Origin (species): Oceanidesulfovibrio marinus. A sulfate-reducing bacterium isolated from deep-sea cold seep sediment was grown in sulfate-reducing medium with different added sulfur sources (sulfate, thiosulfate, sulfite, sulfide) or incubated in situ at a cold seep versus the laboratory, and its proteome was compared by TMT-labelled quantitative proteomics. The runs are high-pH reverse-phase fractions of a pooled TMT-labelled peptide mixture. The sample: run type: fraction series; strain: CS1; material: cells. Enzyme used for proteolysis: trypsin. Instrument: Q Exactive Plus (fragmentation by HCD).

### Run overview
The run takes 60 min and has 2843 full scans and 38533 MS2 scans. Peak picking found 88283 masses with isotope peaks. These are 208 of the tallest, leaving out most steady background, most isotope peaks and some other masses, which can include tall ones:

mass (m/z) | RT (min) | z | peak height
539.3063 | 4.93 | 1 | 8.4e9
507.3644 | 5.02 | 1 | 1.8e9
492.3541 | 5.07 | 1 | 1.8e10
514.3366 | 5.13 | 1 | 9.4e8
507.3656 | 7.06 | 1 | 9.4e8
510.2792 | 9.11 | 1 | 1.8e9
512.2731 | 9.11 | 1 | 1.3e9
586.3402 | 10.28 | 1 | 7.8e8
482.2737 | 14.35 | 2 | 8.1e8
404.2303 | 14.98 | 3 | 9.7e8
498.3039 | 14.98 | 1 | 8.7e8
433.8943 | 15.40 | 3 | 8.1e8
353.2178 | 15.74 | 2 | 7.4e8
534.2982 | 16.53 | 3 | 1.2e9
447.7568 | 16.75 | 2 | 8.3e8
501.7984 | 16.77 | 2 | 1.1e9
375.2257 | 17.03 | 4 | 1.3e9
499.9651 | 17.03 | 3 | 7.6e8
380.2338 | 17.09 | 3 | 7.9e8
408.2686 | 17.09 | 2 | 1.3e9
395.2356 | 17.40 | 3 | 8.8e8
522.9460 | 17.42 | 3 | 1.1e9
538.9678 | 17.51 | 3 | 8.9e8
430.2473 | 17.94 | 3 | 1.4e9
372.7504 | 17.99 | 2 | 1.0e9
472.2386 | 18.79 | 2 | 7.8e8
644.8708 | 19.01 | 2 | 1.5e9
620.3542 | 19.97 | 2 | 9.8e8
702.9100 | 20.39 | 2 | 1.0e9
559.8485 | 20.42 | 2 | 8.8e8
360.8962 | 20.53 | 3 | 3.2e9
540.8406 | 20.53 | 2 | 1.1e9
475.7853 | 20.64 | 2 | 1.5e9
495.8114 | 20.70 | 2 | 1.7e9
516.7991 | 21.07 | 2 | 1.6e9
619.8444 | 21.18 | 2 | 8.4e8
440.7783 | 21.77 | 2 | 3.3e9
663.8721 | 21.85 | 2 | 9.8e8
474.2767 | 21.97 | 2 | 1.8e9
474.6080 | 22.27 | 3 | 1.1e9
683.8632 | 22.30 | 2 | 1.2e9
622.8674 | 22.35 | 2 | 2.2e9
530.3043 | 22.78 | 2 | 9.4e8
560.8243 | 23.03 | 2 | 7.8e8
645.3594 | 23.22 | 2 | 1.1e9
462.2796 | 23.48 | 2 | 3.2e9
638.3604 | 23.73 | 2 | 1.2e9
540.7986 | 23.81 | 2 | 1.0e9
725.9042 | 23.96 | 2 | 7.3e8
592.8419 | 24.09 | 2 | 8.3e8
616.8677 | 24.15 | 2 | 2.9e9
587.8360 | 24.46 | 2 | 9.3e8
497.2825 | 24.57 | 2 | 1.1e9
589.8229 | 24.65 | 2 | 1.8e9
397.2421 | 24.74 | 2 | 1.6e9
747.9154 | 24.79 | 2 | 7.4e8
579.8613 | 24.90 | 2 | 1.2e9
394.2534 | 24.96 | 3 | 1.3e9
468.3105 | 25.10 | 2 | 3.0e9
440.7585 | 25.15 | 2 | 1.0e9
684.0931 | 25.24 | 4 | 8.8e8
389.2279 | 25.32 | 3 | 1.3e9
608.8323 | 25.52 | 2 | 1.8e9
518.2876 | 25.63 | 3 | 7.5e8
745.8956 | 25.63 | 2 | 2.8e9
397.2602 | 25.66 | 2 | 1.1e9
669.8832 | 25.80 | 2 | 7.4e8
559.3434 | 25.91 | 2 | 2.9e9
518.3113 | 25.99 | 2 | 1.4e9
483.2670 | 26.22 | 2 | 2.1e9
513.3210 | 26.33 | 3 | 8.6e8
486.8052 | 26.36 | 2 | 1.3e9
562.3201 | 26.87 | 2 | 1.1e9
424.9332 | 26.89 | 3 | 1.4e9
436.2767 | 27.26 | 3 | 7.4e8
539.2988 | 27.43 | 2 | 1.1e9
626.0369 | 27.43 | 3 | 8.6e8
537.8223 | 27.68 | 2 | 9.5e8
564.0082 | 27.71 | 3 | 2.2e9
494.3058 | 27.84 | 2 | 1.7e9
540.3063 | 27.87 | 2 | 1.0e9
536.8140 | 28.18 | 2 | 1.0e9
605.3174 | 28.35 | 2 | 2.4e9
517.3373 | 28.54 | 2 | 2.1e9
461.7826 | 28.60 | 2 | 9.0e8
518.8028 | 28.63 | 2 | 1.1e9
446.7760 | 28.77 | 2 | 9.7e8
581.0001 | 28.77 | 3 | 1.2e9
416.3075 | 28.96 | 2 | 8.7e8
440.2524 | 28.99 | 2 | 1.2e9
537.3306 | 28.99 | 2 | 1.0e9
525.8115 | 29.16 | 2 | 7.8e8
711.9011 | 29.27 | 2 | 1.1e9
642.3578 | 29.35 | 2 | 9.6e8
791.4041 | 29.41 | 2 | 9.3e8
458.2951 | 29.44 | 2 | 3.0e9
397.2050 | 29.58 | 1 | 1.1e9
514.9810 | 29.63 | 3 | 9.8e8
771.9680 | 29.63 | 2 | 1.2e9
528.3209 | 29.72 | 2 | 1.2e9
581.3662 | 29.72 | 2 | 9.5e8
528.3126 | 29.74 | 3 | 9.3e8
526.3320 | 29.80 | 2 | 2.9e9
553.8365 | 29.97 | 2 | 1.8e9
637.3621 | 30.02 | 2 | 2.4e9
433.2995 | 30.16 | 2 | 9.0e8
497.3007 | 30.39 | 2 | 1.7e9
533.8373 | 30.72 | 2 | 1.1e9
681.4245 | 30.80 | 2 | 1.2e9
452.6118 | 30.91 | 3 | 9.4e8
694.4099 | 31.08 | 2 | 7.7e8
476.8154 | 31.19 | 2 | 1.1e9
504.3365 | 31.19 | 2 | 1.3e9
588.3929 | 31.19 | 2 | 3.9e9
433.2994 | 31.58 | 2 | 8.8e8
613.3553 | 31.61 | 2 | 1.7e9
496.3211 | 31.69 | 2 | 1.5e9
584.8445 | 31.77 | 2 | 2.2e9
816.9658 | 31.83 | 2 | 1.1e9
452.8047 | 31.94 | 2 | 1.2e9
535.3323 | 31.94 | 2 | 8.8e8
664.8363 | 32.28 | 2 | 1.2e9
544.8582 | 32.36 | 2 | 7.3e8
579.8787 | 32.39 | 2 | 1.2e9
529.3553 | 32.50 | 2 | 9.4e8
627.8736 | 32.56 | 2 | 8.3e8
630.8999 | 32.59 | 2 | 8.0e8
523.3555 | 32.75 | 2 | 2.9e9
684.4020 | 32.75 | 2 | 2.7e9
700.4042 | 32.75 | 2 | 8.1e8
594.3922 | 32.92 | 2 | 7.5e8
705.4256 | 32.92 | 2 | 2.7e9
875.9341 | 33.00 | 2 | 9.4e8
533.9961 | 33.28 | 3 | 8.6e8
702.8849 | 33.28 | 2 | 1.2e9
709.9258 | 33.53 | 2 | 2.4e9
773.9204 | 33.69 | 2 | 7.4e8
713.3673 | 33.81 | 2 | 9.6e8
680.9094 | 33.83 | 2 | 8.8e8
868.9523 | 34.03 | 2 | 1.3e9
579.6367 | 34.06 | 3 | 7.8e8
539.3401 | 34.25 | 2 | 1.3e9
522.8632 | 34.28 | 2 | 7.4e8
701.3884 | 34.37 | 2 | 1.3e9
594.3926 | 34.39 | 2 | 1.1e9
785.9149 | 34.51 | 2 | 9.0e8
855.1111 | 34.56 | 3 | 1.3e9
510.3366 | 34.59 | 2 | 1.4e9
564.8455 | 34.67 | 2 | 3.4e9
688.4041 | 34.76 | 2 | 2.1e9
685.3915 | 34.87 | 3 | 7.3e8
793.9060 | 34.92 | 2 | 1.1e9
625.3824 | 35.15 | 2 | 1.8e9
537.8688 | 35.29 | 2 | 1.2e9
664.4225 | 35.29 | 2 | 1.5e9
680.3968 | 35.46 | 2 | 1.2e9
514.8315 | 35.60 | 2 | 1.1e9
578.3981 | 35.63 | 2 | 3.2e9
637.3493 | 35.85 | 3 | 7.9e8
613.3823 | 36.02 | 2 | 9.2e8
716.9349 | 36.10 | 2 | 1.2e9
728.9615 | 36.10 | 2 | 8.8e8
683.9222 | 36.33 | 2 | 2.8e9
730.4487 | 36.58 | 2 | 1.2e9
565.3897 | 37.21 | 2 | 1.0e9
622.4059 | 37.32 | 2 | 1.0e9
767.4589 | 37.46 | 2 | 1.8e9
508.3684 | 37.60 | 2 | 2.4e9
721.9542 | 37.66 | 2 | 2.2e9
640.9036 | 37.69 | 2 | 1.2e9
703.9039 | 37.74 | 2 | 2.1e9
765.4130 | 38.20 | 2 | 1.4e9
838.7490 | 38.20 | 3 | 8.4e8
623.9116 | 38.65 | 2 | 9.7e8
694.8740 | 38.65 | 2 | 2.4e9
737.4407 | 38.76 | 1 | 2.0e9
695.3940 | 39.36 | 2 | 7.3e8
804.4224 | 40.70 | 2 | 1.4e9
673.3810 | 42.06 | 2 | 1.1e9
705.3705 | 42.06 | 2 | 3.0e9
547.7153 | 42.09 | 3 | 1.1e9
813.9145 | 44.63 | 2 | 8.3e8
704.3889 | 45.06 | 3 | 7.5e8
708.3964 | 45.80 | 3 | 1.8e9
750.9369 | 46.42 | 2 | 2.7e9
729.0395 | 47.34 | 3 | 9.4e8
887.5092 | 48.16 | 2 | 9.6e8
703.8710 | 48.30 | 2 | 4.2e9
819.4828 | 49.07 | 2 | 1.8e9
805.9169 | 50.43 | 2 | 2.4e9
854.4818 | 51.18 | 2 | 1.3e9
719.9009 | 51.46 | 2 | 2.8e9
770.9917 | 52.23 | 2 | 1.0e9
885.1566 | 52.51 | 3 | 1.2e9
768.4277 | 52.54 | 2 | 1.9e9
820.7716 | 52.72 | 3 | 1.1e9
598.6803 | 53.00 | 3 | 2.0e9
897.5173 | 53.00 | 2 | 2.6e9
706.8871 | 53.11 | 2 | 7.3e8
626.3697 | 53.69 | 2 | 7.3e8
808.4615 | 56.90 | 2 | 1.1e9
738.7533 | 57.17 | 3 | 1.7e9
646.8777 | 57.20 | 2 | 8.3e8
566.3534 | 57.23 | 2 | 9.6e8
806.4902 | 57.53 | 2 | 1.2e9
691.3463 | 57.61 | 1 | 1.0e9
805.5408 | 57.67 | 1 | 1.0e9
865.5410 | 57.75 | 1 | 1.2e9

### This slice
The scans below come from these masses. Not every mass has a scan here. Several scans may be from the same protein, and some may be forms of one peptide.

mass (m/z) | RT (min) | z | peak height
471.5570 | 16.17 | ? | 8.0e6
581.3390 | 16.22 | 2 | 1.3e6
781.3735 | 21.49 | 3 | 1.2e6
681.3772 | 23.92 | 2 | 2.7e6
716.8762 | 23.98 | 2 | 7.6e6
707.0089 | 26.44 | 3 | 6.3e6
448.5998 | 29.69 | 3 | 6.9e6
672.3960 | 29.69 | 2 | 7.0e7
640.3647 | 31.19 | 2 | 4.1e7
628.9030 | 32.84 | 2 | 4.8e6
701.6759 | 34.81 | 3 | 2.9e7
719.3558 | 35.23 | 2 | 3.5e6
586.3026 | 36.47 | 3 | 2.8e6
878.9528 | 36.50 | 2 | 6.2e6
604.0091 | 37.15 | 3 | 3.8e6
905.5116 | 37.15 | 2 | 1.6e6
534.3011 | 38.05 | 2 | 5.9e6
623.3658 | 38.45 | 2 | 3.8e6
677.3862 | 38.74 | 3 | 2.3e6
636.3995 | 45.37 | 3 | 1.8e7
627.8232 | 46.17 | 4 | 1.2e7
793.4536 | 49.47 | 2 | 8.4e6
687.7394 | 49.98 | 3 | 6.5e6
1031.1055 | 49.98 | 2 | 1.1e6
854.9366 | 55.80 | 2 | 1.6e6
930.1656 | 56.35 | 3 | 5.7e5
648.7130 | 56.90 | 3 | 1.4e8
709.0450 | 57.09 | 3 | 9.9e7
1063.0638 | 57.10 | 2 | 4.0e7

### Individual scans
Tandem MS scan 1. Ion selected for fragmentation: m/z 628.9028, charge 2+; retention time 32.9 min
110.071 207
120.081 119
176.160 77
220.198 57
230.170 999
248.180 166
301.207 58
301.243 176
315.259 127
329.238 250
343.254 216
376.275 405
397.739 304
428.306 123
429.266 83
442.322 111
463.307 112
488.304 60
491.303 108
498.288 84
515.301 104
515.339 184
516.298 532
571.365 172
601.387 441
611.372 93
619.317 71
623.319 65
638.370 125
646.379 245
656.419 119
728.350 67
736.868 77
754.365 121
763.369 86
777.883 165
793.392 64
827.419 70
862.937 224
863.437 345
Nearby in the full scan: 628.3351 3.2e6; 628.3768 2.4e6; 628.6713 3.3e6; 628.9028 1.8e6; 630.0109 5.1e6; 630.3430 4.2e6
Sequence: (tmt)-IVVDPAGK(tmt) - fairly confident, 95%
Interpreted peaks:
110.071 207 n/a
120.081 119 n/a
176.160 77 n/a
220.198 57 n/a
230.170 999 tag ion
248.180 166 n/a
301.207 58 n/a
301.243 176 n/a
315.259 127 a1
329.238 250 n/a
343.254 216 b1
376.275 405 y1
397.739 304 n/a
428.306 123 n/a
429.266 83 n/a
442.322 111 b2
463.307 112 n/a
488.304 60 n/a
491.303 108 n/a
498.288 84 n/a
515.301 104 n/a
515.339 184 n/a
516.298 532 n/a
571.365 172 n/a
601.387 441 y4
611.372 93 n/a
619.317 71 n/a
623.319 65 n/a
638.370 125 n/a
646.379 245 n/a
656.419 119 b4
728.350 67 n/a
736.868 77 n/a
754.365 121 n/a
763.369 86 n/a
777.883 165 n/a
793.392 64 n/a
827.419 70 n/a
862.937 224 n/a
863.437 345 n/a

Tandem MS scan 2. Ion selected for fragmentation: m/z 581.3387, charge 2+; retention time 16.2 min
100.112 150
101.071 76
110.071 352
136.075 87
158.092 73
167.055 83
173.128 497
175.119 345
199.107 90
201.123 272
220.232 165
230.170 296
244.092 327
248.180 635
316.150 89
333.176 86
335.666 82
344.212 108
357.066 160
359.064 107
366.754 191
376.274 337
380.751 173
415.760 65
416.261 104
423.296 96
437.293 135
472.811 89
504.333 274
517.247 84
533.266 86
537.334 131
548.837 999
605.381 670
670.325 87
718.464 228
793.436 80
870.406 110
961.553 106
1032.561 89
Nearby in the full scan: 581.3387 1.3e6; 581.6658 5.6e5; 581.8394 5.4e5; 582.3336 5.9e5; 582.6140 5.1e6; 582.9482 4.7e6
Sequence: TVDQLTQK(tmt) - confident, 99%
Interpreted peaks:
100.112 150 n/a
101.071 76 imm. Q
110.071 352 n/a
136.075 87 n/a
158.092 73 n/a
167.055 83 n/a
173.128 497 a2
175.119 345 n/a
199.107 90 n/a
201.123 272 b2
220.232 165 n/a
230.170 296 tag ion
244.092 327 n/a
248.180 635 n/a
316.150 89 b3
333.176 86 n/a
335.666 82 n/a
344.212 108 n/a
357.066 160 n/a
359.064 107 n/a
366.754 191 n/a
376.274 337 y1
380.751 173 n/a
415.760 65 n/a
416.261 104 n/a
423.296 96 n/a
437.293 135 n/a
472.811 89 n/a
504.333 274 y2
517.247 84 n/a
533.266 86 n/a
537.334 131 n/a
548.837 999 n/a
605.381 670 y3
670.325 87 n/a
718.464 228 y4
793.436 80 n/a
870.406 110 n/a
961.553 106 y6
1032.561 89 n/a

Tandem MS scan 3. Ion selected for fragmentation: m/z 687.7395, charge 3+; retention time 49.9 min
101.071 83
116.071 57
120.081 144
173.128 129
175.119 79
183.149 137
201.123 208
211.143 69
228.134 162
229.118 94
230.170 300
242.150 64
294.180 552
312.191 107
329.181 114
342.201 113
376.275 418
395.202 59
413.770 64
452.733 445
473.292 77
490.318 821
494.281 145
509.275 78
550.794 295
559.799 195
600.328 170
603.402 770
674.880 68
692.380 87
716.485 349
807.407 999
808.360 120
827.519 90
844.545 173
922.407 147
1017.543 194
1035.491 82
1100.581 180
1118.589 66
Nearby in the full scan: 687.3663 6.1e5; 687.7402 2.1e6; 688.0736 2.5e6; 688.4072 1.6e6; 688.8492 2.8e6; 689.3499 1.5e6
Sequence: (tmt)-YTPTDPITVQLLNK(tmt) - confident, 99%
Interpreted peaks:
101.071 83 imm. Q
116.071 57 n/a
120.081 144 n/a
173.128 129 int TV-CO
175.119 79 n/a
183.149 137 int PI-CO
201.123 208 int TV
211.143 69 int PI
228.134 162 int VQ
229.118 94 n/a
230.170 300 tag ion
242.150 64 int QL
294.180 552 int PIT-H2O
312.191 107 int PIT
329.181 114 int TVQ
342.201 113 n/a
376.275 418 y1
395.202 59 n/a
413.770 64 n/a
452.733 445 n/a
473.292 77 y2-NH3
490.318 821 y2
494.281 145 b2
509.275 78 n/a
550.794 295 n/a
559.799 195 n/a
600.328 170 n/a
603.402 770 y3
674.880 68 n/a
692.380 87 b4
716.485 349 y4
807.407 999 b5
808.360 120 n/a
827.519 90 y5-NH3
844.545 173 y5
922.407 147 n/a
1017.543 194 b7
1035.491 82 n/a
1100.581 180 b8-H2O
1118.589 66 b8

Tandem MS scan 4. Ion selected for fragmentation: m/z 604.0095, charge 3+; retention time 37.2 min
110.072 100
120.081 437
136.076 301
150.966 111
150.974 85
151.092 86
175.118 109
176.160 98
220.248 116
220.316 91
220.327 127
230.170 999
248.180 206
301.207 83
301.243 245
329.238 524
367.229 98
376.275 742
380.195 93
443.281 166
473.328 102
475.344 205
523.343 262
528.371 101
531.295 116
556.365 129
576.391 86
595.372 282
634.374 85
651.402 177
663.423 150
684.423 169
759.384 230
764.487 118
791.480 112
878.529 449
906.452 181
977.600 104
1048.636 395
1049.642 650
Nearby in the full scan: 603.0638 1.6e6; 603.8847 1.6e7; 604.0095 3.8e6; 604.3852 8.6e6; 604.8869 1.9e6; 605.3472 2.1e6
Sequence: (tmt)-DSVGNGFLGASTVK(tmt) - confident, 99%
Interpreted peaks:
110.072 100 n/a
120.081 437 imm. F
136.076 301 n/a
150.966 111 n/a
150.974 85 n/a
151.092 86 n/a
175.118 109 n/a
176.160 98 n/a
220.248 116 n/a
220.316 91 n/a
220.327 127 n/a
230.170 999 tag ion
248.180 206 n/a
301.207 83 n/a
301.243 245 n/a
329.238 524 n/a
367.229 98 n/a
376.275 742 y1
380.195 93 n/a
443.281 166 n/a
473.328 102 n/a
475.344 205 y2
523.343 262 n/a
528.371 101 n/a
531.295 116 b3
556.365 129 n/a
576.391 86 y3
595.372 282 n/a
634.374 85 n/a
651.402 177 n/a
663.423 150 y4
684.423 169 n/a
759.384 230 b6
764.487 118 n/a
791.480 112 y6
878.529 449 n/a
906.452 181 b7
977.600 104 n/a
1048.636 395 n/a
1049.642 650 n/a

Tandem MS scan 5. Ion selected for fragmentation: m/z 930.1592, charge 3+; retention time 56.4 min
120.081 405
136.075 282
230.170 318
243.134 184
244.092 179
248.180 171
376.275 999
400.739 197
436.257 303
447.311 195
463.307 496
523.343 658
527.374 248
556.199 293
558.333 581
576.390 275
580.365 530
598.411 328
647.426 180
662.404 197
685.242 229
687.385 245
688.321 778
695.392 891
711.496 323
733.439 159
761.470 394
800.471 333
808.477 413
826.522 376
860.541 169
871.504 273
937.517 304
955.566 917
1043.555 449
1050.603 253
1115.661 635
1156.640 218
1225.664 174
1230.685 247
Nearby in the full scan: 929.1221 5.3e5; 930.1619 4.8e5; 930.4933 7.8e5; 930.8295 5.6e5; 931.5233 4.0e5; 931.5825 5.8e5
Sequence: (tmt)-LALALDEPNDNDEVIELN(deam)GFK(tmt) - confident, 99%
Interpreted peaks:
120.081 405 imm. F
136.075 282 n/a
230.170 318 tag ion
243.134 184 int IE
244.092 179 n/a
248.180 171 n/a
376.275 999 y1
400.739 197 n/a
436.257 303 n/a
447.311 195 n/a
463.307 496 n/a
523.343 658 y2
527.374 248 b3
556.199 293 int PNDND
558.333 581 n/a
576.390 275 n/a
580.365 530 y3
598.411 328 b4
647.426 180 n/a
662.404 197 n/a
685.242 229 int PNDNDE
687.385 245 n/a
688.321 778 n/a
695.392 891 y4
711.496 323 b5
733.439 159 n/a
761.470 394 n/a
800.471 333 n/a
808.477 413 y5
826.522 376 b6
860.541 169 n/a
871.504 273 n/a
937.517 304 y6
955.566 917 b7
1043.555 449 n/a
1050.603 253 y7
1115.661 635 n/a
1156.640 218 n/a
1225.664 174 n/a
1230.685 247 n/a

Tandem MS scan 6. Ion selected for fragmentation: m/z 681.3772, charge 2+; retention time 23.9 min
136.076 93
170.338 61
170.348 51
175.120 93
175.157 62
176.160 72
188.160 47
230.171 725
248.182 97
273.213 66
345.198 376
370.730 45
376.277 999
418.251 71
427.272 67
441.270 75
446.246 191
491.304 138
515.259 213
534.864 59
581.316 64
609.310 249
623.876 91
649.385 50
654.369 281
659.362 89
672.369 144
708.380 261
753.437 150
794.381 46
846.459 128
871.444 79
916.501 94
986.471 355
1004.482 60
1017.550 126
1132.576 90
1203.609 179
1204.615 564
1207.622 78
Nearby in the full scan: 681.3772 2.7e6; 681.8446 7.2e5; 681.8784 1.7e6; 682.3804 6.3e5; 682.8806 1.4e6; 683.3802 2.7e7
Sequence: (tmt)-DTYVYDK(tmt) - fairly confident, 90%
Interpreted peaks:
136.076 93 imm. Y
170.338 61 n/a
170.348 51 n/a
175.120 93 n/a
175.157 62 n/a
176.160 72 n/a
188.160 47 n/a
230.171 725 tag ion
248.182 97 n/a
273.213 66 n/a
345.198 376 b1
370.730 45 n/a
376.277 999 y1
418.251 71 a2
427.272 67 n/a
441.270 75 n/a
446.246 191 b2
491.304 138 y2
515.259 213 n/a
534.864 59 n/a
581.316 64 a3
609.310 249 b3
623.876 91 n/a
649.385 50 n/a
654.369 281 y3
659.362 89 n/a
672.369 144 parent-H2O²⁺
708.380 261 b4
753.437 150 y4
794.381 46 n/a
846.459 128 n/a
871.444 79 b5
916.501 94 y5
986.471 355 b6
1004.482 60 n/a
1017.550 126 y6
1132.576 90 n/a
1203.609 179 n/a
1204.615 564 n/a
1207.622 78 n/a

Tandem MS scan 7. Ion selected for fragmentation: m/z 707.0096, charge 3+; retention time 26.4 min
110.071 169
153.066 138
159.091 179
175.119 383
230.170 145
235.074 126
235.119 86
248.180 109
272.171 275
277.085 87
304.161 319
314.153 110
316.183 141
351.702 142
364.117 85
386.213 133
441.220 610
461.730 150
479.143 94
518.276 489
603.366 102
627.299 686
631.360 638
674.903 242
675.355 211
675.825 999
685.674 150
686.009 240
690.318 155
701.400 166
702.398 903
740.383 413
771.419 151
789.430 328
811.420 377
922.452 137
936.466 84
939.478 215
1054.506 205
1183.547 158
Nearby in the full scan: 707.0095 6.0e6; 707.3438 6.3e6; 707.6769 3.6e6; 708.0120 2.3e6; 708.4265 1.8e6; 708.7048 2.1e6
Sequence: (tmt)-SNSLASM(ox)EDQALWHER - confident, 99%
Interpreted peaks:
110.071 169 imm. H
153.066 138 n/a
159.091 179 imm. W
175.119 383 y1
230.170 145 tag ion
235.074 126 int SM(ox)
235.119 86 n/a
248.180 109 n/a
272.171 275 n/a
277.085 87 int M(ox)E
304.161 319 y2
314.153 110 y4²⁺
316.183 141 n/a
351.702 142 n/a
364.117 85 int SM(ox)E
386.213 133 n/a
441.220 610 y3
461.730 150 y7-NH3²⁺
479.143 94 int SM(ox)ED
518.276 489 b3
603.366 102 a4
627.299 686 y4
631.360 638 b4
674.903 242 n/a
675.355 211 n/a
675.825 999 n/a
685.674 150 parent-CH4SO³⁺
686.009 240 parent-CH4SO³⁺+i
690.318 155 n/a
701.400 166 n/a
702.398 903 b5
740.383 413 y5
771.419 151 b6-H2O
789.430 328 b6
811.420 377 y6
922.452 137 y7-NH3
936.466 84 b7
939.478 215 y7
1054.506 205 y8
1183.547 158 y9

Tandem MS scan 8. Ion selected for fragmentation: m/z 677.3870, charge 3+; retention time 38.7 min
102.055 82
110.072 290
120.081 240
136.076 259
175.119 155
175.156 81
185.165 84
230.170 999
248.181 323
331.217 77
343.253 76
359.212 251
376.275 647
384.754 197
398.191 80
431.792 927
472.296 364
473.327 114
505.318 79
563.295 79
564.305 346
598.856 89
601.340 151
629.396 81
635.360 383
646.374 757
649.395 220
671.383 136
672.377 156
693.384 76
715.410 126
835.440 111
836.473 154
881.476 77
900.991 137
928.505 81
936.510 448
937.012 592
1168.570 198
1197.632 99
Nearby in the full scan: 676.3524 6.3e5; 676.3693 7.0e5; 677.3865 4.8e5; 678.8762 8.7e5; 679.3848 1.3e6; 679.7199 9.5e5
Sequence: (tmt)-ELEAYFADK(tmt)EK(tmt) - confident, 99%
Interpreted peaks:
102.055 82 imm. E
110.072 290 n/a
120.081 240 imm. F
136.076 259 imm. Y
175.119 155 n/a
175.156 81 n/a
185.165 84 n/a
230.170 999 tag ion
248.181 323 n/a
331.217 77 a1
343.253 76 n/a
359.212 251 b1
376.275 647 y1
384.754 197 n/a
398.191 80 n/a
431.792 927 y3²⁺
472.296 364 b2
473.327 114 n/a
505.318 79 y2
563.295 79 n/a
564.305 346 n/a
598.856 89 n/a
601.340 151 b3
629.396 81 n/a
635.360 383 n/a
646.374 757 n/a
649.395 220 n/a
671.383 136 parent-H2O³⁺
672.377 156 b4
693.384 76 n/a
715.410 126 y8²⁺
835.440 111 b5
836.473 154 y10²⁺
881.476 77 n/a
900.991 137 n/a
928.505 81 n/a
936.510 448 n/a
937.012 592 n/a
1168.570 198 b8
1197.632 99 n/a

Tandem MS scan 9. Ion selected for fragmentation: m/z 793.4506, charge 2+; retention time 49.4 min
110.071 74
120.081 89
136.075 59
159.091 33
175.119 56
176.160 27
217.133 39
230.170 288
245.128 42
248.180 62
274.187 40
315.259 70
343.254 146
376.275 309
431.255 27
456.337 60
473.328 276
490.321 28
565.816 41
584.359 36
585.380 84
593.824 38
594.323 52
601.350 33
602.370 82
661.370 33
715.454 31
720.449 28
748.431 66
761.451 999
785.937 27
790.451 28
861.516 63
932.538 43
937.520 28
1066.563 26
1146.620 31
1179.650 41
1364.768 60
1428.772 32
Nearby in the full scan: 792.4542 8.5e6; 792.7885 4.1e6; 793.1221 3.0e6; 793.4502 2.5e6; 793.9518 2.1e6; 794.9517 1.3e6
Sequence: (tmt)-ILEYLSM(ox)DK(tmt) - confident, 99%
Interpreted peaks:
110.071 74 n/a
120.081 89 n/a
136.075 59 imm. Y
159.091 33 n/a
175.119 56 n/a
176.160 27 n/a
217.133 39 n/a
230.170 288 tag ion
245.128 42 n/a
248.180 62 n/a
274.187 40 n/a
315.259 70 a1
343.254 146 b1
376.275 309 y1
431.255 27 n/a
456.337 60 b2
473.328 276 n/a
490.321 28 n/a
565.816 41 n/a
584.359 36 n/a
585.380 84 b3
593.824 38 n/a
594.323 52 n/a
601.350 33 n/a
602.370 82 n/a
661.370 33 y4-CH4SO
715.454 31 n/a
720.449 28 n/a
748.431 66 n/a
761.451 999 parent-CH4SO²⁺
785.937 27 n/a
790.451 28 n/a
861.516 63 n/a
932.538 43 n/a
937.520 28 y6-CH4SO
1066.563 26 y7-CH4SO
1146.620 31 b8-CH4SO
1179.650 41 y8-CH4SO
1364.768 60 n/a
1428.772 32 n/a

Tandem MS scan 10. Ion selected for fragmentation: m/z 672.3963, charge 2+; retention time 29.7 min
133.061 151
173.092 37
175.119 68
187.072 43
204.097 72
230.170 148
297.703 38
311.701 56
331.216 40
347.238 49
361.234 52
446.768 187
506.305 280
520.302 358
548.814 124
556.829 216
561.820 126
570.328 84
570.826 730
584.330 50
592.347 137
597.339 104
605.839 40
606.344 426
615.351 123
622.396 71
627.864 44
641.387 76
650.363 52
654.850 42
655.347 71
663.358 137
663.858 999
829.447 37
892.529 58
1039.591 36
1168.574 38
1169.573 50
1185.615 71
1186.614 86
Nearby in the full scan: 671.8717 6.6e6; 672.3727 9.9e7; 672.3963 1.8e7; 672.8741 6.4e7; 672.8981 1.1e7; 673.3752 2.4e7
Sequence: (tmt)-TALGVAAGGLER - tentative, 45%; else none of these - tentative, 55%
Interpreted peaks:
133.061 151 n/a
173.092 37 n/a
175.119 68 y1
187.072 43 n/a
204.097 72 n/a
230.170 148 tag ion
297.703 38 n/a
311.701 56 n/a
331.216 40 b1
347.238 49 n/a
361.234 52 n/a
446.768 187 n/a
506.305 280 n/a
520.302 358 n/a
548.814 124 n/a
556.829 216 n/a
561.820 126 n/a
570.328 84 n/a
570.826 730 n/a
584.330 50 n/a
592.347 137 n/a
597.339 104 n/a
605.839 40 n/a
606.344 426 n/a
615.351 123 n/a
622.396 71 n/a
627.864 44 n/a
641.387 76 n/a
650.363 52 n/a
654.850 42 n/a
655.347 71 y7-H2O
663.358 137 n/a
663.858 999 n/a
829.447 37 y9
892.529 58 n/a
1039.591 36 n/a
1168.574 38 n/a
1169.573 50 n/a
1185.615 71 n/a
1186.614 86 n/a

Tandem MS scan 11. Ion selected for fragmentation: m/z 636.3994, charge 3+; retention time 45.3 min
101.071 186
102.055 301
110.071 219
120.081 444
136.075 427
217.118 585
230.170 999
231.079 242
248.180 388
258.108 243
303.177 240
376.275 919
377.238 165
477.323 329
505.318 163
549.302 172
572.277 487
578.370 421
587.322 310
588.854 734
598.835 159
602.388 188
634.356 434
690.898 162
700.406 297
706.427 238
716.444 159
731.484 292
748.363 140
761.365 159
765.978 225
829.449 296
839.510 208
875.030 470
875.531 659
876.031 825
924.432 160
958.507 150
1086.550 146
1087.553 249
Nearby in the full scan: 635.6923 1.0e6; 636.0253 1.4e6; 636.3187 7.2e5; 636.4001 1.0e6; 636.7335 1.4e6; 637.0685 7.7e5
Sequence: (tmt)-FVVEK(tmt)DLLEK(tmt) - confident, 99%
Interpreted peaks:
101.071 186 n/a
102.055 301 imm. E
110.071 219 n/a
120.081 444 imm. F
136.075 427 n/a
217.118 585 n/a
230.170 999 tag ion
231.079 242 n/a
248.180 388 n/a
258.108 243 n/a
303.177 240 n/a
376.275 919 y1
377.238 165 b1
477.323 329 n/a
505.318 163 y2
549.302 172 n/a
572.277 487 n/a
578.370 421 n/a
587.322 310 n/a
588.854 734 b6²⁺
598.835 159 n/a
602.388 188 y6²⁺
634.356 434 n/a
690.898 162 n/a
700.406 297 n/a
706.427 238 n/a
716.444 159 y8²⁺
731.484 292 y4
748.363 140 n/a
761.365 159 n/a
765.978 225 y9²⁺
829.449 296 n/a
839.510 208 n/a
875.030 470 n/a
875.531 659 n/a
876.031 825 n/a
924.432 160 n/a
958.507 150 n/a
1086.550 146 n/a
1087.553 249 n/a
Likely interfering peptide: (tmt)-IEDLEQELQTTK(tmt) [z=3] - 477.32 = y2 | 578.37 = y3 | 587.32 = b3 | 700.41 = b4 | 706.43 = y4 | 829.45 = b5 | 1086.55 = b7

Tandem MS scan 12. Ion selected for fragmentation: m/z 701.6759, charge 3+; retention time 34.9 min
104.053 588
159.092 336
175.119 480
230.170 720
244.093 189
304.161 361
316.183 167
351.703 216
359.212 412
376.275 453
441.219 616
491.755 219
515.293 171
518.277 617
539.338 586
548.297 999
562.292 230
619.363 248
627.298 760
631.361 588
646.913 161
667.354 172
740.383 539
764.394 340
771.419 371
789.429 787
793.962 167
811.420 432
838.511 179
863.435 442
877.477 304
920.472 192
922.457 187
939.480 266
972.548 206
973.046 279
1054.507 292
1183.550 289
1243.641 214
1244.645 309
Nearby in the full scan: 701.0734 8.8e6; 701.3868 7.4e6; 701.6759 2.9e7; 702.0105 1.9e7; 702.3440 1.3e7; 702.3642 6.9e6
Against scan 7, this peptide measures about 16.00 Da lighter. The peaks in common include scan 7's y2, y3, y4, y5, y6, y7, y8 and y9. Shifted by that mass: scan 7's b7 to 920.47.
Sequence: (tmt)-SNSLASMEDQALWHER - confident, 99%
Interpreted peaks:
104.053 588 imm. M
159.092 336 imm. W
175.119 480 y1
230.170 720 tag ion
244.093 189 int DQ
304.161 361 y2
316.183 167 n/a
351.703 216 n/a
359.212 412 n/a
376.275 453 n/a
441.219 616 y3
491.755 219 n/a
515.293 171 n/a
518.277 617 b3
539.338 586 n/a
548.297 999 n/a
562.292 230 n/a
619.363 248 n/a
627.298 760 y4
631.361 588 b4
646.913 161 n/a
667.354 172 n/a
740.383 539 y5
764.394 340 n/a
771.419 371 b6-H2O
789.429 787 b6
793.962 167 n/a
811.420 432 y6
838.511 179 n/a
863.435 442 n/a
877.477 304 n/a
920.472 192 b7
922.457 187 y7-NH3
939.480 266 y7
972.548 206 n/a
973.046 279 n/a
1054.507 292 y8
1183.550 289 y9
1243.641 214 n/a
1244.645 309 n/a

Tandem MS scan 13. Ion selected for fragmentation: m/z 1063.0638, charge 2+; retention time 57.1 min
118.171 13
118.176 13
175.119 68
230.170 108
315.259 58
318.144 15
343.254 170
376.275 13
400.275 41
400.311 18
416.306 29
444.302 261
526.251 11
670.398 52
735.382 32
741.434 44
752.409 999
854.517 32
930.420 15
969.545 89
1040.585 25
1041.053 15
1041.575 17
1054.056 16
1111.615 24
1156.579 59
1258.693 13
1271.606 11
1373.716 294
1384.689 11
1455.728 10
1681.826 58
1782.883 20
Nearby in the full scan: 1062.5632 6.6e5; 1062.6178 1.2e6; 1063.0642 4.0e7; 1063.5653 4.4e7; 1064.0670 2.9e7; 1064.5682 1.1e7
Sequence: (tmt)-LTPEALDAAFDPGYFLR - confident, 99%
Interpreted peaks:
118.171 13 n/a
118.176 13 n/a
175.119 68 y1
230.170 108 tag ion
315.259 58 a1
318.144 15 int PGY
343.254 170 b1
376.275 13 n/a
400.275 41 n/a
400.311 18 n/a
416.306 29 a2
444.302 261 b2
526.251 11 int PEALD
670.398 52 b4
735.382 32 y6-NH3
741.434 44 b5
752.409 999 y6
854.517 32 b6
930.420 15 n/a
969.545 89 b7
1040.585 25 b8
1041.053 15 n/a
1041.575 17 n/a
1054.056 16 parent-H2O²⁺
1111.615 24 b9
1156.579 59 y10
1258.693 13 b10
1271.606 11 y11
1373.716 294 b11
1384.689 11 y12
1455.728 10 y13
1681.826 58 y15
1782.883 20 y16

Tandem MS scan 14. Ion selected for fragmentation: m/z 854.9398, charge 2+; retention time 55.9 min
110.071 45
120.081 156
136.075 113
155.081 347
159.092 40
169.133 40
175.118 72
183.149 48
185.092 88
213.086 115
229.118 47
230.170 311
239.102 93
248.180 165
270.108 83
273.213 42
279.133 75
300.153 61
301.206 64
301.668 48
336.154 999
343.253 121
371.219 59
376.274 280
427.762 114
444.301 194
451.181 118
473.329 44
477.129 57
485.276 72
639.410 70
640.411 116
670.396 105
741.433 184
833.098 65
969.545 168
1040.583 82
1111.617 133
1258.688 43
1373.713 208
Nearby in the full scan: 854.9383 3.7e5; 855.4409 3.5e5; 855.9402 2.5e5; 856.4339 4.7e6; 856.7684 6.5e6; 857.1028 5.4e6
Against scan 13, this peptide measures about 416.25 Da lighter. The peaks in common include that scan's b2, b4, b5, b7, b8, b9, b10 and b11. Moved by the same mass: that scan's y6 to 336.15 (y3 here).
Sequence: (tmt)-LTPEALDAAFDPGY - confident, 99%
Interpreted peaks:
110.071 45 n/a
120.081 156 imm. F
136.075 113 imm. Y
155.081 347 int PG
159.092 40 n/a
169.133 40 n/a
175.118 72 n/a
183.149 48 n/a
185.092 88 int DP-CO
213.086 115 int DP
229.118 47 int LD
230.170 311 tag ion
239.102 93 y2
248.180 165 n/a
270.108 83 int DPG
273.213 42 n/a
279.133 75 n/a
300.153 61 int ALD
301.206 64 n/a
301.668 48 n/a
336.154 999 y3
343.253 121 b1
371.219 59 n/a
376.274 280 n/a
427.762 114 n/a
444.301 194 b2
451.181 118 y4
473.329 44 n/a
477.129 57 n/a
485.276 72 n/a
639.410 70 n/a
640.411 116 n/a
670.396 105 b4
741.433 184 b5
833.098 65 n/a
969.545 168 b7
1040.583 82 b8
1111.617 133 b9
1258.688 43 b10
1373.713 208 b11

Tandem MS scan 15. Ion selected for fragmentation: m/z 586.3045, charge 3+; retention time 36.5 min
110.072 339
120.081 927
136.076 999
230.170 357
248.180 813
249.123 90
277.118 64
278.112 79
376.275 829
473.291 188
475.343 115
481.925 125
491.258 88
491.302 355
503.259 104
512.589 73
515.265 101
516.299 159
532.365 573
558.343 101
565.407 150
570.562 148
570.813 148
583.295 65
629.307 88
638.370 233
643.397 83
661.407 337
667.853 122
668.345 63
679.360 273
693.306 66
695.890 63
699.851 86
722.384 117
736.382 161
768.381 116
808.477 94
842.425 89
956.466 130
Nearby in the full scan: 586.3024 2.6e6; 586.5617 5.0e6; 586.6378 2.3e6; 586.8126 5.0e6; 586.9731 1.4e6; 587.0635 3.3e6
Sequence: (tmt)-NATYYNYFDK(tmt) - confident, 99%
Interpreted peaks:
110.072 339 n/a
120.081 927 imm. F
136.076 999 imm. Y
230.170 357 tag ion
248.180 813 n/a
249.123 90 n/a
277.118 64 n/a
278.112 79 int YN
376.275 829 y1
473.291 188 y2-H2O
475.343 115 n/a
481.925 125 n/a
491.258 88 n/a
491.302 355 y2
503.259 104 n/a
512.589 73 n/a
515.265 101 n/a
516.299 159 b3
532.365 573 n/a
558.343 101 n/a
565.407 150 n/a
570.562 148 n/a
570.813 148 n/a
583.295 65 n/a
629.307 88 n/a
638.370 233 y3
643.397 83 n/a
661.407 337 n/a
667.853 122 n/a
668.345 63 n/a
679.360 273 b4
693.306 66 n/a
695.890 63 n/a
699.851 86 n/a
722.384 117 n/a
736.382 161 n/a
768.381 116 n/a
808.477 94 n/a
842.425 89 b5
956.466 130 b6

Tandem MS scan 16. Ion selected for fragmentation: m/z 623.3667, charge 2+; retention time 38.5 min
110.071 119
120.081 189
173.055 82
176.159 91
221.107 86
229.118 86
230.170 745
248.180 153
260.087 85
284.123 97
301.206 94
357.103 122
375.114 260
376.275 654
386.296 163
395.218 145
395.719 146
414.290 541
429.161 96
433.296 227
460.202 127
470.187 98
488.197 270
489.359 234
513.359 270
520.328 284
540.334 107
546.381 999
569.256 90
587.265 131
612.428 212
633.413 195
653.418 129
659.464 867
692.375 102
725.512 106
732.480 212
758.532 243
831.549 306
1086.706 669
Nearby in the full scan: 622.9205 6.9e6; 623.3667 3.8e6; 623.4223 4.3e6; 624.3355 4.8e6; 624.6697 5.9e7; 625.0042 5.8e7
Sequence: DGSDLVIGIK(tmt) - confident, 99%
Interpreted peaks:
110.071 119 n/a
120.081 189 n/a
173.055 82 b2
176.159 91 n/a
221.107 86 n/a
229.118 86 int DL
230.170 745 tag ion
248.180 153 n/a
260.087 85 b3
284.123 97 n/a
301.206 94 n/a
357.103 122 b4-H2O
375.114 260 b4
376.275 654 y1
386.296 163 n/a
395.218 145 n/a
395.719 146 n/a
414.290 541 n/a
429.161 96 n/a
433.296 227 n/a
460.202 127 a5
470.187 98 b5-H2O
488.197 270 b5
489.359 234 y2
513.359 270 n/a
520.328 284 n/a
540.334 107 n/a
546.381 999 y3
569.256 90 b6-H2O
587.265 131 b6
612.428 212 n/a
633.413 195 n/a
653.418 129 n/a
659.464 867 y4
692.375 102 n/a
725.512 106 n/a
732.480 212 n/a
758.532 243 y5
831.549 306 n/a
1086.706 669 n/a

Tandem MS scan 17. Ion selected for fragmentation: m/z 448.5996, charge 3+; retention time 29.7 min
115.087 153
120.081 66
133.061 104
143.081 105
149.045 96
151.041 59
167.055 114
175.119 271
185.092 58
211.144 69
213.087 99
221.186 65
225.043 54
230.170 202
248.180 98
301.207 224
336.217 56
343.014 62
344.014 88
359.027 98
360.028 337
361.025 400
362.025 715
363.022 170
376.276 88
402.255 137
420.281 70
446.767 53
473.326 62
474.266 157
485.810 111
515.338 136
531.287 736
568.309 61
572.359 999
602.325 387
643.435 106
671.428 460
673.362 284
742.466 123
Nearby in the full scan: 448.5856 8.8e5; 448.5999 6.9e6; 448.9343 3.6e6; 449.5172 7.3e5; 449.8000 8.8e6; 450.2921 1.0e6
Sequence: (tmt)-TALGVAAGGLER - confident, 98%
Interpreted peaks:
115.087 153 int AA-CO
120.081 66 n/a
133.061 104 n/a
143.081 105 int AA
149.045 96 n/a
151.041 59 n/a
167.055 114 n/a
175.119 271 y1
185.092 58 n/a
211.144 69 n/a
213.087 99 n/a
221.186 65 n/a
225.043 54 n/a
230.170 202 tag ion
248.180 98 n/a
301.207 224 n/a
336.217 56 n/a
343.014 62 n/a
344.014 88 n/a
359.027 98 n/a
360.028 337 n/a
361.025 400 n/a
362.025 715 n/a
363.022 170 n/a
376.276 88 n/a
402.255 137 b2
420.281 70 n/a
446.767 53 n/a
473.326 62 n/a
474.266 157 y4
485.810 111 n/a
515.338 136 b3
531.287 736 y5
568.309 61 n/a
572.359 999 b4
602.325 387 y6
643.435 106 a5
671.428 460 b5
673.362 284 y7
742.466 123 b6

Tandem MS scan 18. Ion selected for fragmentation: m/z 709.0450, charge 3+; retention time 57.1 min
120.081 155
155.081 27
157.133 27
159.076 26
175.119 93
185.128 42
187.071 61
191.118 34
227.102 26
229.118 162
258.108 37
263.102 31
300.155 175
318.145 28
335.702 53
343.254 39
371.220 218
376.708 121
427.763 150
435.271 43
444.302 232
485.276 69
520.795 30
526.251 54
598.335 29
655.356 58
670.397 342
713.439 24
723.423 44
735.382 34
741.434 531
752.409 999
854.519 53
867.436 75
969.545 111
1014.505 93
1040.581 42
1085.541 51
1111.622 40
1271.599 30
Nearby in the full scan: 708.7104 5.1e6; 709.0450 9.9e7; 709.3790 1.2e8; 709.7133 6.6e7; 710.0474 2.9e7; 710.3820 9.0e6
Same neutral mass as scan 13, in a different charge state and at about the same time. Shared peaks include scan 13's b5, b6, b7, b8, b9, y1, y6 and y11.
Sequence: (tmt)-LTPEALDAAFDPGYFLR - confident, 99%
Interpreted peaks:
120.081 155 imm. F
155.081 27 int PG
157.133 27 int AL-CO
159.076 26 int DA-CO
175.119 93 y1
185.128 42 int AL
187.071 61 int DA
191.118 34 n/a
227.102 26 int PE
229.118 162 int LD
258.108 37 int DAA
263.102 31 int FD
300.155 175 int ALD
318.145 28 int PGY
335.702 53 n/a
343.254 39 b1
371.220 218 n/a
376.708 121 y6²⁺
427.763 150 n/a
435.271 43 y3
444.302 232 b2
485.276 69 n/a
520.795 30 n/a
526.251 54 int PEALD
598.335 29 y4
655.356 58 y5
670.397 342 b4
713.439 24 a5
723.423 44 b5-H2O
735.382 34 y6-NH3
741.434 531 b5
752.409 999 y6
854.519 53 b6
867.436 75 y7
969.545 111 b7
1014.505 93 y8
1040.581 42 b8
1085.541 51 y9
1111.622 40 b9
1271.599 30 y11

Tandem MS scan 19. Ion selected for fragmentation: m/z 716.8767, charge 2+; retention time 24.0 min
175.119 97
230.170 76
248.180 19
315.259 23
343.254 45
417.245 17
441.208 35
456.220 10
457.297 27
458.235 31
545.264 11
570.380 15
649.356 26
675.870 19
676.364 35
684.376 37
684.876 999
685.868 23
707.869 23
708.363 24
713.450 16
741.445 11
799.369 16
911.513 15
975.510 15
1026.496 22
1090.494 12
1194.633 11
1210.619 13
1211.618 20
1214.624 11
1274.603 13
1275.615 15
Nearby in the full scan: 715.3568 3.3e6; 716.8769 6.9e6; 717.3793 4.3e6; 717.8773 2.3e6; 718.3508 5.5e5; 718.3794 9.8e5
Sequence: (tmt)-LNLGNM(ox)SPGER - confident, 99%
Interpreted peaks:
175.119 97 y1
230.170 76 tag ion
248.180 19 n/a
315.259 23 a1
343.254 45 b1
417.245 17 n/a
441.208 35 y4-NH3
456.220 10 n/a
457.297 27 b2
458.235 31 y4
545.264 11 y5
570.380 15 b3
649.356 26 n/a
675.870 19 n/a
676.364 35 n/a
684.376 37 n/a
684.876 999 parent-CH4SO²⁺
685.868 23 n/a
707.869 23 parent-H2O²⁺
708.363 24 parent-NH3²⁺
713.450 16 a5
741.445 11 b5
799.369 16 y8-CH4SO
911.513 15 b7-CH4SO
975.510 15 b7
1026.496 22 y10-CH4SO
1090.494 12 y10
1194.633 11 b10-CH4SO
1210.619 13 n/a
1211.618 20 n/a
1214.624 11 n/a
1274.603 13 n/a
1275.615 15 n/a

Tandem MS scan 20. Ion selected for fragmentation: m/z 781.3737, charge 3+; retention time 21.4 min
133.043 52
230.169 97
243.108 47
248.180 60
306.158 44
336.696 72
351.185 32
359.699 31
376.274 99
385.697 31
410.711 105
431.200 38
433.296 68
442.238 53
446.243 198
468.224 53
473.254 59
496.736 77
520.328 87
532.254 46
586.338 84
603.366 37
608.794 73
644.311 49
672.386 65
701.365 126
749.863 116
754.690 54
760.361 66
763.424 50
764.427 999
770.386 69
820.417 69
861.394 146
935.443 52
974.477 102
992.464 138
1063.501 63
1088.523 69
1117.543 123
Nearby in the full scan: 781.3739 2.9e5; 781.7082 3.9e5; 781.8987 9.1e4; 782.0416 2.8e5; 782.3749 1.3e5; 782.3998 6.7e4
Sequence: (tmt)-GADIDC(cam)LNQAGNGC(cam)M(ox)GSK(tmt) - fairly confident, 90%
Interpreted peaks:
133.043 52 imm. C(cam)
230.169 97 tag ion
243.108 47 int AGN
248.180 60 n/a
306.158 44 n/a
336.696 72 n/a
351.185 32 n/a
359.699 31 n/a
376.274 99 y1
385.697 31 n/a
410.711 105 n/a
431.200 38 n/a
433.296 68 n/a
442.238 53 n/a
446.243 198 n/a
468.224 53 n/a
473.254 59 b3
496.736 77 n/a
520.328 87 y3
532.254 46 n/a
586.338 84 b4
603.366 37 y4-CH4SO
608.794 73 n/a
644.311 49 n/a
672.386 65 n/a
701.365 126 b5
749.863 116 n/a
754.690 54 n/a
760.361 66 n/a
763.424 50 n/a
764.427 999 n/a
770.386 69 n/a
820.417 69 y6-CH4SO
861.394 146 b6
935.443 52 n/a
974.477 102 b7
992.464 138 n/a
1063.501 63 n/a
1088.523 69 b8
1117.543 123 n/a

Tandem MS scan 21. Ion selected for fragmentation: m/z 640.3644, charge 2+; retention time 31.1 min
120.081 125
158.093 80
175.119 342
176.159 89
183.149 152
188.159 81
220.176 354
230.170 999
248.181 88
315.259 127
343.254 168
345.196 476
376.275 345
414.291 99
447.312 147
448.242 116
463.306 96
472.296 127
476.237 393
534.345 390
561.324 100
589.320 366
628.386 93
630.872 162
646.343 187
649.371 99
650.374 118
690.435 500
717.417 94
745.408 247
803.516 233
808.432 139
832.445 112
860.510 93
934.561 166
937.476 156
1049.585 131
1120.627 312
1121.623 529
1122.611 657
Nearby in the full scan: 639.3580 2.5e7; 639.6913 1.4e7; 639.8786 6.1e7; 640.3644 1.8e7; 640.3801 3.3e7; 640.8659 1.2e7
Sequence: (tmt)-IEGATFASVR - fairly confident, 90%
Interpreted peaks:
120.081 125 imm. F
158.093 80 y1-NH3
175.119 342 y1
176.159 89 n/a
183.149 152 n/a
188.159 81 n/a
220.176 354 n/a
230.170 999 tag ion
248.181 88 n/a
315.259 127 a1
343.254 168 b1
345.196 476 n/a
376.275 345 n/a
414.291 99 n/a
447.312 147 n/a
448.242 116 n/a
463.306 96 n/a
472.296 127 b2
476.237 393 n/a
534.345 390 n/a
561.324 100 n/a
589.320 366 n/a
628.386 93 n/a
630.872 162 n/a
646.343 187 n/a
649.371 99 n/a
650.374 118 n/a
690.435 500 n/a
717.417 94 n/a
745.408 247 n/a
803.516 233 n/a
808.432 139 y8
832.445 112 n/a
860.510 93 n/a
934.561 166 n/a
937.476 156 y9
1049.585 131 n/a
1120.627 312 n/a
1121.623 529 n/a
1122.611 657 n/a
Likely interfering peptide: (tmt)-DMLGVSAK(tmt) [z=2] - 376.28 = y1 | 447.31 = y2 | 476.24 = b2 | 534.35 = y3 | 589.32 = b3 | 646.34 = b4 | 690.44 = y5 | 745.41 = b5 | 803.52 = y6 | 832.45 = b6 | 934.56 = y7

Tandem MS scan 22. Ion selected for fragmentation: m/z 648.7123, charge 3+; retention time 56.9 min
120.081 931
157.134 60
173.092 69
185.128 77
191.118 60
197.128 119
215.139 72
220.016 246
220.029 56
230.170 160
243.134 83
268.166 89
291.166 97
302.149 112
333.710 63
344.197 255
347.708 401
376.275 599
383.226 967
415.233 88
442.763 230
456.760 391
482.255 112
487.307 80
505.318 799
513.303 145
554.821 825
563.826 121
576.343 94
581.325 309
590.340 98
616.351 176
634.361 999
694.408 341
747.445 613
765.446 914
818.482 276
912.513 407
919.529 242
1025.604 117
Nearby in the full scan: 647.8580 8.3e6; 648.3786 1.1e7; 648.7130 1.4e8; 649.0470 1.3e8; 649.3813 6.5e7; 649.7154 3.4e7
Sequence: (tmt)-HDVIAFLTALEEK(tmt) - confident, 99%
Interpreted peaks:
120.081 931 imm. F
157.134 60 int IA-CO
173.092 69 int TA
185.128 77 int IA
191.118 60 n/a
197.128 119 int LT-H2O
215.139 72 int LT
220.016 246 n/a
220.029 56 n/a
230.170 160 tag ion
243.134 83 int LE
268.166 89 n/a
291.166 97 b3²⁺
302.149 112 n/a
333.710 63 n/a
344.197 255 n/a
347.708 401 b4²⁺
376.275 599 y1
383.226 967 b5²⁺
415.233 88 n/a
442.763 230 n/a
456.760 391 b6²⁺
482.255 112 b2
487.307 80 y2-H2O
505.318 799 y2
513.303 145 b7²⁺
554.821 825 b8-H2O²⁺
563.826 121 b8²⁺
576.343 94 n/a
581.325 309 b3
590.340 98 y8²⁺
616.351 176 y3-H2O
634.361 999 y3
694.408 341 b4
747.445 613 y4
765.446 914 b5
818.482 276 y5
912.513 407 b6
919.529 242 y6
1025.604 117 b7

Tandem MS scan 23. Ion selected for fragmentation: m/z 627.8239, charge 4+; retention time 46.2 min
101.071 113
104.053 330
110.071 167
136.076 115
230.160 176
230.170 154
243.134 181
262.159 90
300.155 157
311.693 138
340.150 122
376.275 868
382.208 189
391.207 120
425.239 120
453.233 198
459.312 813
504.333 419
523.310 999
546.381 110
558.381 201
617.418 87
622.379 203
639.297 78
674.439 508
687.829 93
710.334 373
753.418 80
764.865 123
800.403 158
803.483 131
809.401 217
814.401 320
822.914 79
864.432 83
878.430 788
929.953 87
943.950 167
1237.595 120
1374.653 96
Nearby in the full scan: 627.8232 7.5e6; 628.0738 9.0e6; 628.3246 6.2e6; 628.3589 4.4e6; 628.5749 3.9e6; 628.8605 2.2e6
Sequence: no reliable match

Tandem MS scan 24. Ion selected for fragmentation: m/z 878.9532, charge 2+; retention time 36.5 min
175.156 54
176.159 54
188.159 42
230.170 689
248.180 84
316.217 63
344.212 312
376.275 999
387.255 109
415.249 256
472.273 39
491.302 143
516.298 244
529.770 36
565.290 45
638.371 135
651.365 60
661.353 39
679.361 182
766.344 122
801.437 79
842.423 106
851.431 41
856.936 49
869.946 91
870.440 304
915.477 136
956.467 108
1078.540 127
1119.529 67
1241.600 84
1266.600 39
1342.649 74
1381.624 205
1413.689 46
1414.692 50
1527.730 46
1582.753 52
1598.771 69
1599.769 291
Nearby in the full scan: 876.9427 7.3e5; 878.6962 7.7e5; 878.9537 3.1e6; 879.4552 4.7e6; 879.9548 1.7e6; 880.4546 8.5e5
The same neutral mass as scan 15, at another charge and at about the same time. Recurring here: that scan's b3, b4, b5, b6, y1, y2 and y3.
Sequence: (tmt)-NATYYNYFDK(tmt) - confident, 99%
Interpreted peaks:
175.156 54 n/a
176.159 54 n/a
188.159 42 n/a
230.170 689 tag ion
248.180 84 n/a
316.217 63 a1
344.212 312 b1
376.275 999 y1
387.255 109 a2
415.249 256 b2
472.273 39 n/a
491.302 143 y2
516.298 244 b3
529.770 36 n/a
565.290 45 n/a
638.371 135 y3
651.365 60 a4
661.353 39 b4-H2O
679.361 182 b4
766.344 122 n/a
801.437 79 y4
842.423 106 b5
851.431 41 n/a
856.936 49 n/a
869.946 91 parent-H2O²⁺
870.440 304 parent-NH3²⁺
915.477 136 y5
956.467 108 b6
1078.540 127 y6
1119.529 67 b7
1241.600 84 y7
1266.600 39 b8
1342.649 74 y8
1381.624 205 b9
1413.689 46 y9
1414.692 50 y9+i
1527.730 46 n/a
1582.753 52 n/a
1598.771 69 n/a
1599.769 291 n/a

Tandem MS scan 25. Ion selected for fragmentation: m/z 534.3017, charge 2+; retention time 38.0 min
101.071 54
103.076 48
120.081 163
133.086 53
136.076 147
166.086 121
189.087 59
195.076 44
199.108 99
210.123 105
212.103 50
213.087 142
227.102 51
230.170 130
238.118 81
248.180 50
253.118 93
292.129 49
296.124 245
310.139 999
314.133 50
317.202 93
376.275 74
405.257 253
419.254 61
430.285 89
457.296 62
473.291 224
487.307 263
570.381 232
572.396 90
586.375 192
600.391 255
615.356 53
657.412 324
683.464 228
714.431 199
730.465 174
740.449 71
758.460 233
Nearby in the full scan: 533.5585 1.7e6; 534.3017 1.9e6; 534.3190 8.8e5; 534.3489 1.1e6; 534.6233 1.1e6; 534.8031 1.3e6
Sequence: (tmt)-ISGAVGTYA - fairly confident, 95%
Interpreted peaks:
101.071 54 n/a
103.076 48 n/a
120.081 163 n/a
133.086 53 n/a
136.076 147 imm. Y
166.086 121 n/a
189.087 59 n/a
195.076 44 n/a
199.108 99 n/a
210.123 105 n/a
212.103 50 n/a
213.087 142 n/a
227.102 51 n/a
230.170 130 tag ion
238.118 81 n/a
248.180 50 n/a
253.118 93 y2
292.129 49 n/a
296.124 245 n/a
310.139 999 n/a
314.133 50 n/a
317.202 93 n/a
376.275 74 n/a
405.257 253 n/a
419.254 61 n/a
430.285 89 b2
457.296 62 n/a
473.291 224 n/a
487.307 263 b3
570.381 232 n/a
572.396 90 n/a
586.375 192 n/a
600.391 255 n/a
615.356 53 n/a
657.412 324 b5
683.464 228 n/a
714.431 199 b6
730.465 174 n/a
740.449 71 n/a
758.460 233 n/a

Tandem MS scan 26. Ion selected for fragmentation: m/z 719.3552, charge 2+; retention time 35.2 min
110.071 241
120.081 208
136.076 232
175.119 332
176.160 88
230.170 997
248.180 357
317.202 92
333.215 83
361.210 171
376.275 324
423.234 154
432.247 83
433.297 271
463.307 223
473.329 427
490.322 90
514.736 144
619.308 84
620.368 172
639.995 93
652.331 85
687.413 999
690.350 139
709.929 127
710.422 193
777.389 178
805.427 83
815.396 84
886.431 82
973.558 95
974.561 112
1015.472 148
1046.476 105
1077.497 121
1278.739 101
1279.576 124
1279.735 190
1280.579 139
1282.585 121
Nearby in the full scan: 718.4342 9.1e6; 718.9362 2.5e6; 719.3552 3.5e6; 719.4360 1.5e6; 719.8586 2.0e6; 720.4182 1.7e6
Sequence: (tmt)-MAGYYAEFTR - confident, 99%
Interpreted peaks:
110.071 241 n/a
120.081 208 imm. F
136.076 232 imm. Y
175.119 332 y1
176.160 88 n/a
230.170 997 tag ion
248.180 357 n/a
317.202 92 n/a
333.215 83 a1
361.210 171 b1
376.275 324 n/a
423.234 154 y3
432.247 83 b2
433.297 271 n/a
463.307 223 n/a
473.329 427 n/a
490.322 90 n/a
514.736 144 n/a
619.308 84 n/a
620.368 172 n/a
639.995 93 n/a
652.331 85 b4
687.413 999 n/a
690.350 139 n/a
709.929 127 n/a
710.422 193 n/a
777.389 178 n/a
805.427 83 n/a
815.396 84 b5
886.431 82 b6
973.558 95 n/a
974.561 112 n/a
1015.472 148 b7
1046.476 105 n/a
1077.497 121 y9
1278.739 101 n/a
1279.576 124 n/a
1279.735 190 n/a
1280.579 139 n/a
1282.585 121 n/a

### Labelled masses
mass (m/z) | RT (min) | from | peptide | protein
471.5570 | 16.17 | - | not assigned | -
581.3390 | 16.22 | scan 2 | TVDQLTQK(tmt) | Dystroglycan-type cadherin-like domain-containing protein (A0ABX6NBN9)
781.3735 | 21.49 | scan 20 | (tmt)-GADIDC(cam)LNQAGNGC(cam)M(ox)GSK(tmt) | Dystroglycan-type cadherin-like domain-containing protein (A0ABX6NBN9)
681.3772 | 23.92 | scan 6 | (tmt)-DTYVYDK(tmt) | Dystroglycan-type cadherin-like domain-containing protein (A0ABX6NBN9)
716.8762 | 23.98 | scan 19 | (tmt)-LNLGNM(ox)SPGER | Uncharacterized protein (A0A6P1ZCB2)
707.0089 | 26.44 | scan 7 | (tmt)-SNSLASM(ox)EDQALWHER | Adenylosuccinate lyase (A0A6P1ZMV8)
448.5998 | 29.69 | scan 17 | (tmt)-TALGVAAGGLER | Adenylosuccinate lyase (A0A6P1ZMV8)
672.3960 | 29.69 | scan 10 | (tmt)-TALGVAAGGLER (only a guess) | Adenylosuccinate lyase (A0A6P1ZMV8), if the peptide is right
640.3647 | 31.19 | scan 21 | (tmt)-IEGATFASVR | Dystroglycan-type cadherin-like domain-containing protein (A0ABX6NBN9)
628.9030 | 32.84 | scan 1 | (tmt)-IVVDPAGK(tmt) | Dystroglycan-type cadherin-like domain-containing protein (A0ABX6NBN9)
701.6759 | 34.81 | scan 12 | (tmt)-SNSLASMEDQALWHER | Adenylosuccinate lyase (A0A6P1ZMV8)
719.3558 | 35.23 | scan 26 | (tmt)-MAGYYAEFTR | Adenylosuccinate lyase (A0A6P1ZMV8)
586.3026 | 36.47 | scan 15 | (tmt)-NATYYNYFDK(tmt) | Dystroglycan-type cadherin-like domain-containing protein (A0ABX6NBN9)
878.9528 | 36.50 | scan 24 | (tmt)-NATYYNYFDK(tmt) | Dystroglycan-type cadherin-like domain-containing protein (A0ABX6NBN9)
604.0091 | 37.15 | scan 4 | (tmt)-DSVGNGFLGASTVK(tmt) | Dystroglycan-type cadherin-like domain-containing protein (A0ABX6NBN9)
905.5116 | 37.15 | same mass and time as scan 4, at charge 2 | (tmt)-DSVGNGFLGASTVK(tmt) | Dystroglycan-type cadherin-like domain-containing protein (A0ABX6NBN9)
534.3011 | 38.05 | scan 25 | (tmt)-ISGAVGTYA | Adenylosuccinate lyase (A0A6P1ZMV8)
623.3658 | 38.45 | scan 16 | DGSDLVIGIK(tmt) | Dystroglycan-type cadherin-like domain-containing protein (A0ABX6NBN9)
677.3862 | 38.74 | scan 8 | (tmt)-ELEAYFADK(tmt)EK(tmt) | Adhesin (A0A6P1ZI98)
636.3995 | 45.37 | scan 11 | (tmt)-FVVEK(tmt)DLLEK(tmt) | Adhesin (A0A6P1ZI98)
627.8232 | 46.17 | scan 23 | not assigned | -
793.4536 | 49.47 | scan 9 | (tmt)-ILEYLSM(ox)DK(tmt) | Dystroglycan-type cadherin-like domain-containing protein (A0ABX6NBN9)
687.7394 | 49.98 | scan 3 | (tmt)-YTPTDPITVQLLNK(tmt) | Uncharacterized protein (A0A6P1ZCB2)
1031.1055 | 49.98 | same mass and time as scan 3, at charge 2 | (tmt)-YTPTDPITVQLLNK(tmt) | Uncharacterized protein (A0A6P1ZCB2)
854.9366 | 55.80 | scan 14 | (tmt)-LTPEALDAAFDPGY | Adenylosuccinate lyase (A0A6P1ZMV8)
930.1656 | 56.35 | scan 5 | (tmt)-LALALDEPNDNDEVIELN(deam)GFK(tmt) | Adhesin (A0A6P1ZI98)
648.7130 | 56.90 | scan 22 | (tmt)-HDVIAFLTALEEK(tmt) | Adenylosuccinate lyase (A0A6P1ZMV8)
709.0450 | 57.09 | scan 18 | (tmt)-LTPEALDAAFDPGYFLR | Adenylosuccinate lyase (A0A6P1ZMV8)
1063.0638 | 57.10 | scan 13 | (tmt)-LTPEALDAAFDPGYFLR | Adenylosuccinate lyase (A0A6P1ZMV8)

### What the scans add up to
- Scans 1, 2, 4, 6, 9, 15, 16, 20, 21 and 24: 9 peptides of Dystroglycan-type cadherin-like domain-containing protein (E8L03_03300, A0ABX6NBN9). These scans cover residues 11-18, 66-89, 204-211, 272-280, 379-385, 1168-1177, 1935-1944 and 2588-2605 of its 2637 residues.
- Scans 3 and 19: 2 peptides of Uncharacterized protein (DQK91_17765, A0A6P1ZCB2). These scans cover residues 85-95 and 190-203 of its 282 residues.
- Scans 5, 8 and 11: 3 peptides of Adhesin (DQK91_06585, A0A6P1ZI98). These scans cover residues 11-21 and 38-68 of its 105 residues.
- Scans 7, 12, 13, 14, 17, 18, 22, 25 and 26: 7 peptides of Adenylosuccinate lyase (DQK91_03255, A0A6P1ZMV8). These scans cover residues 68-80, 154-163, 180-188, 224-235, 286-301 and 403-419 of its 432 residues. Scan 10 may belong here too.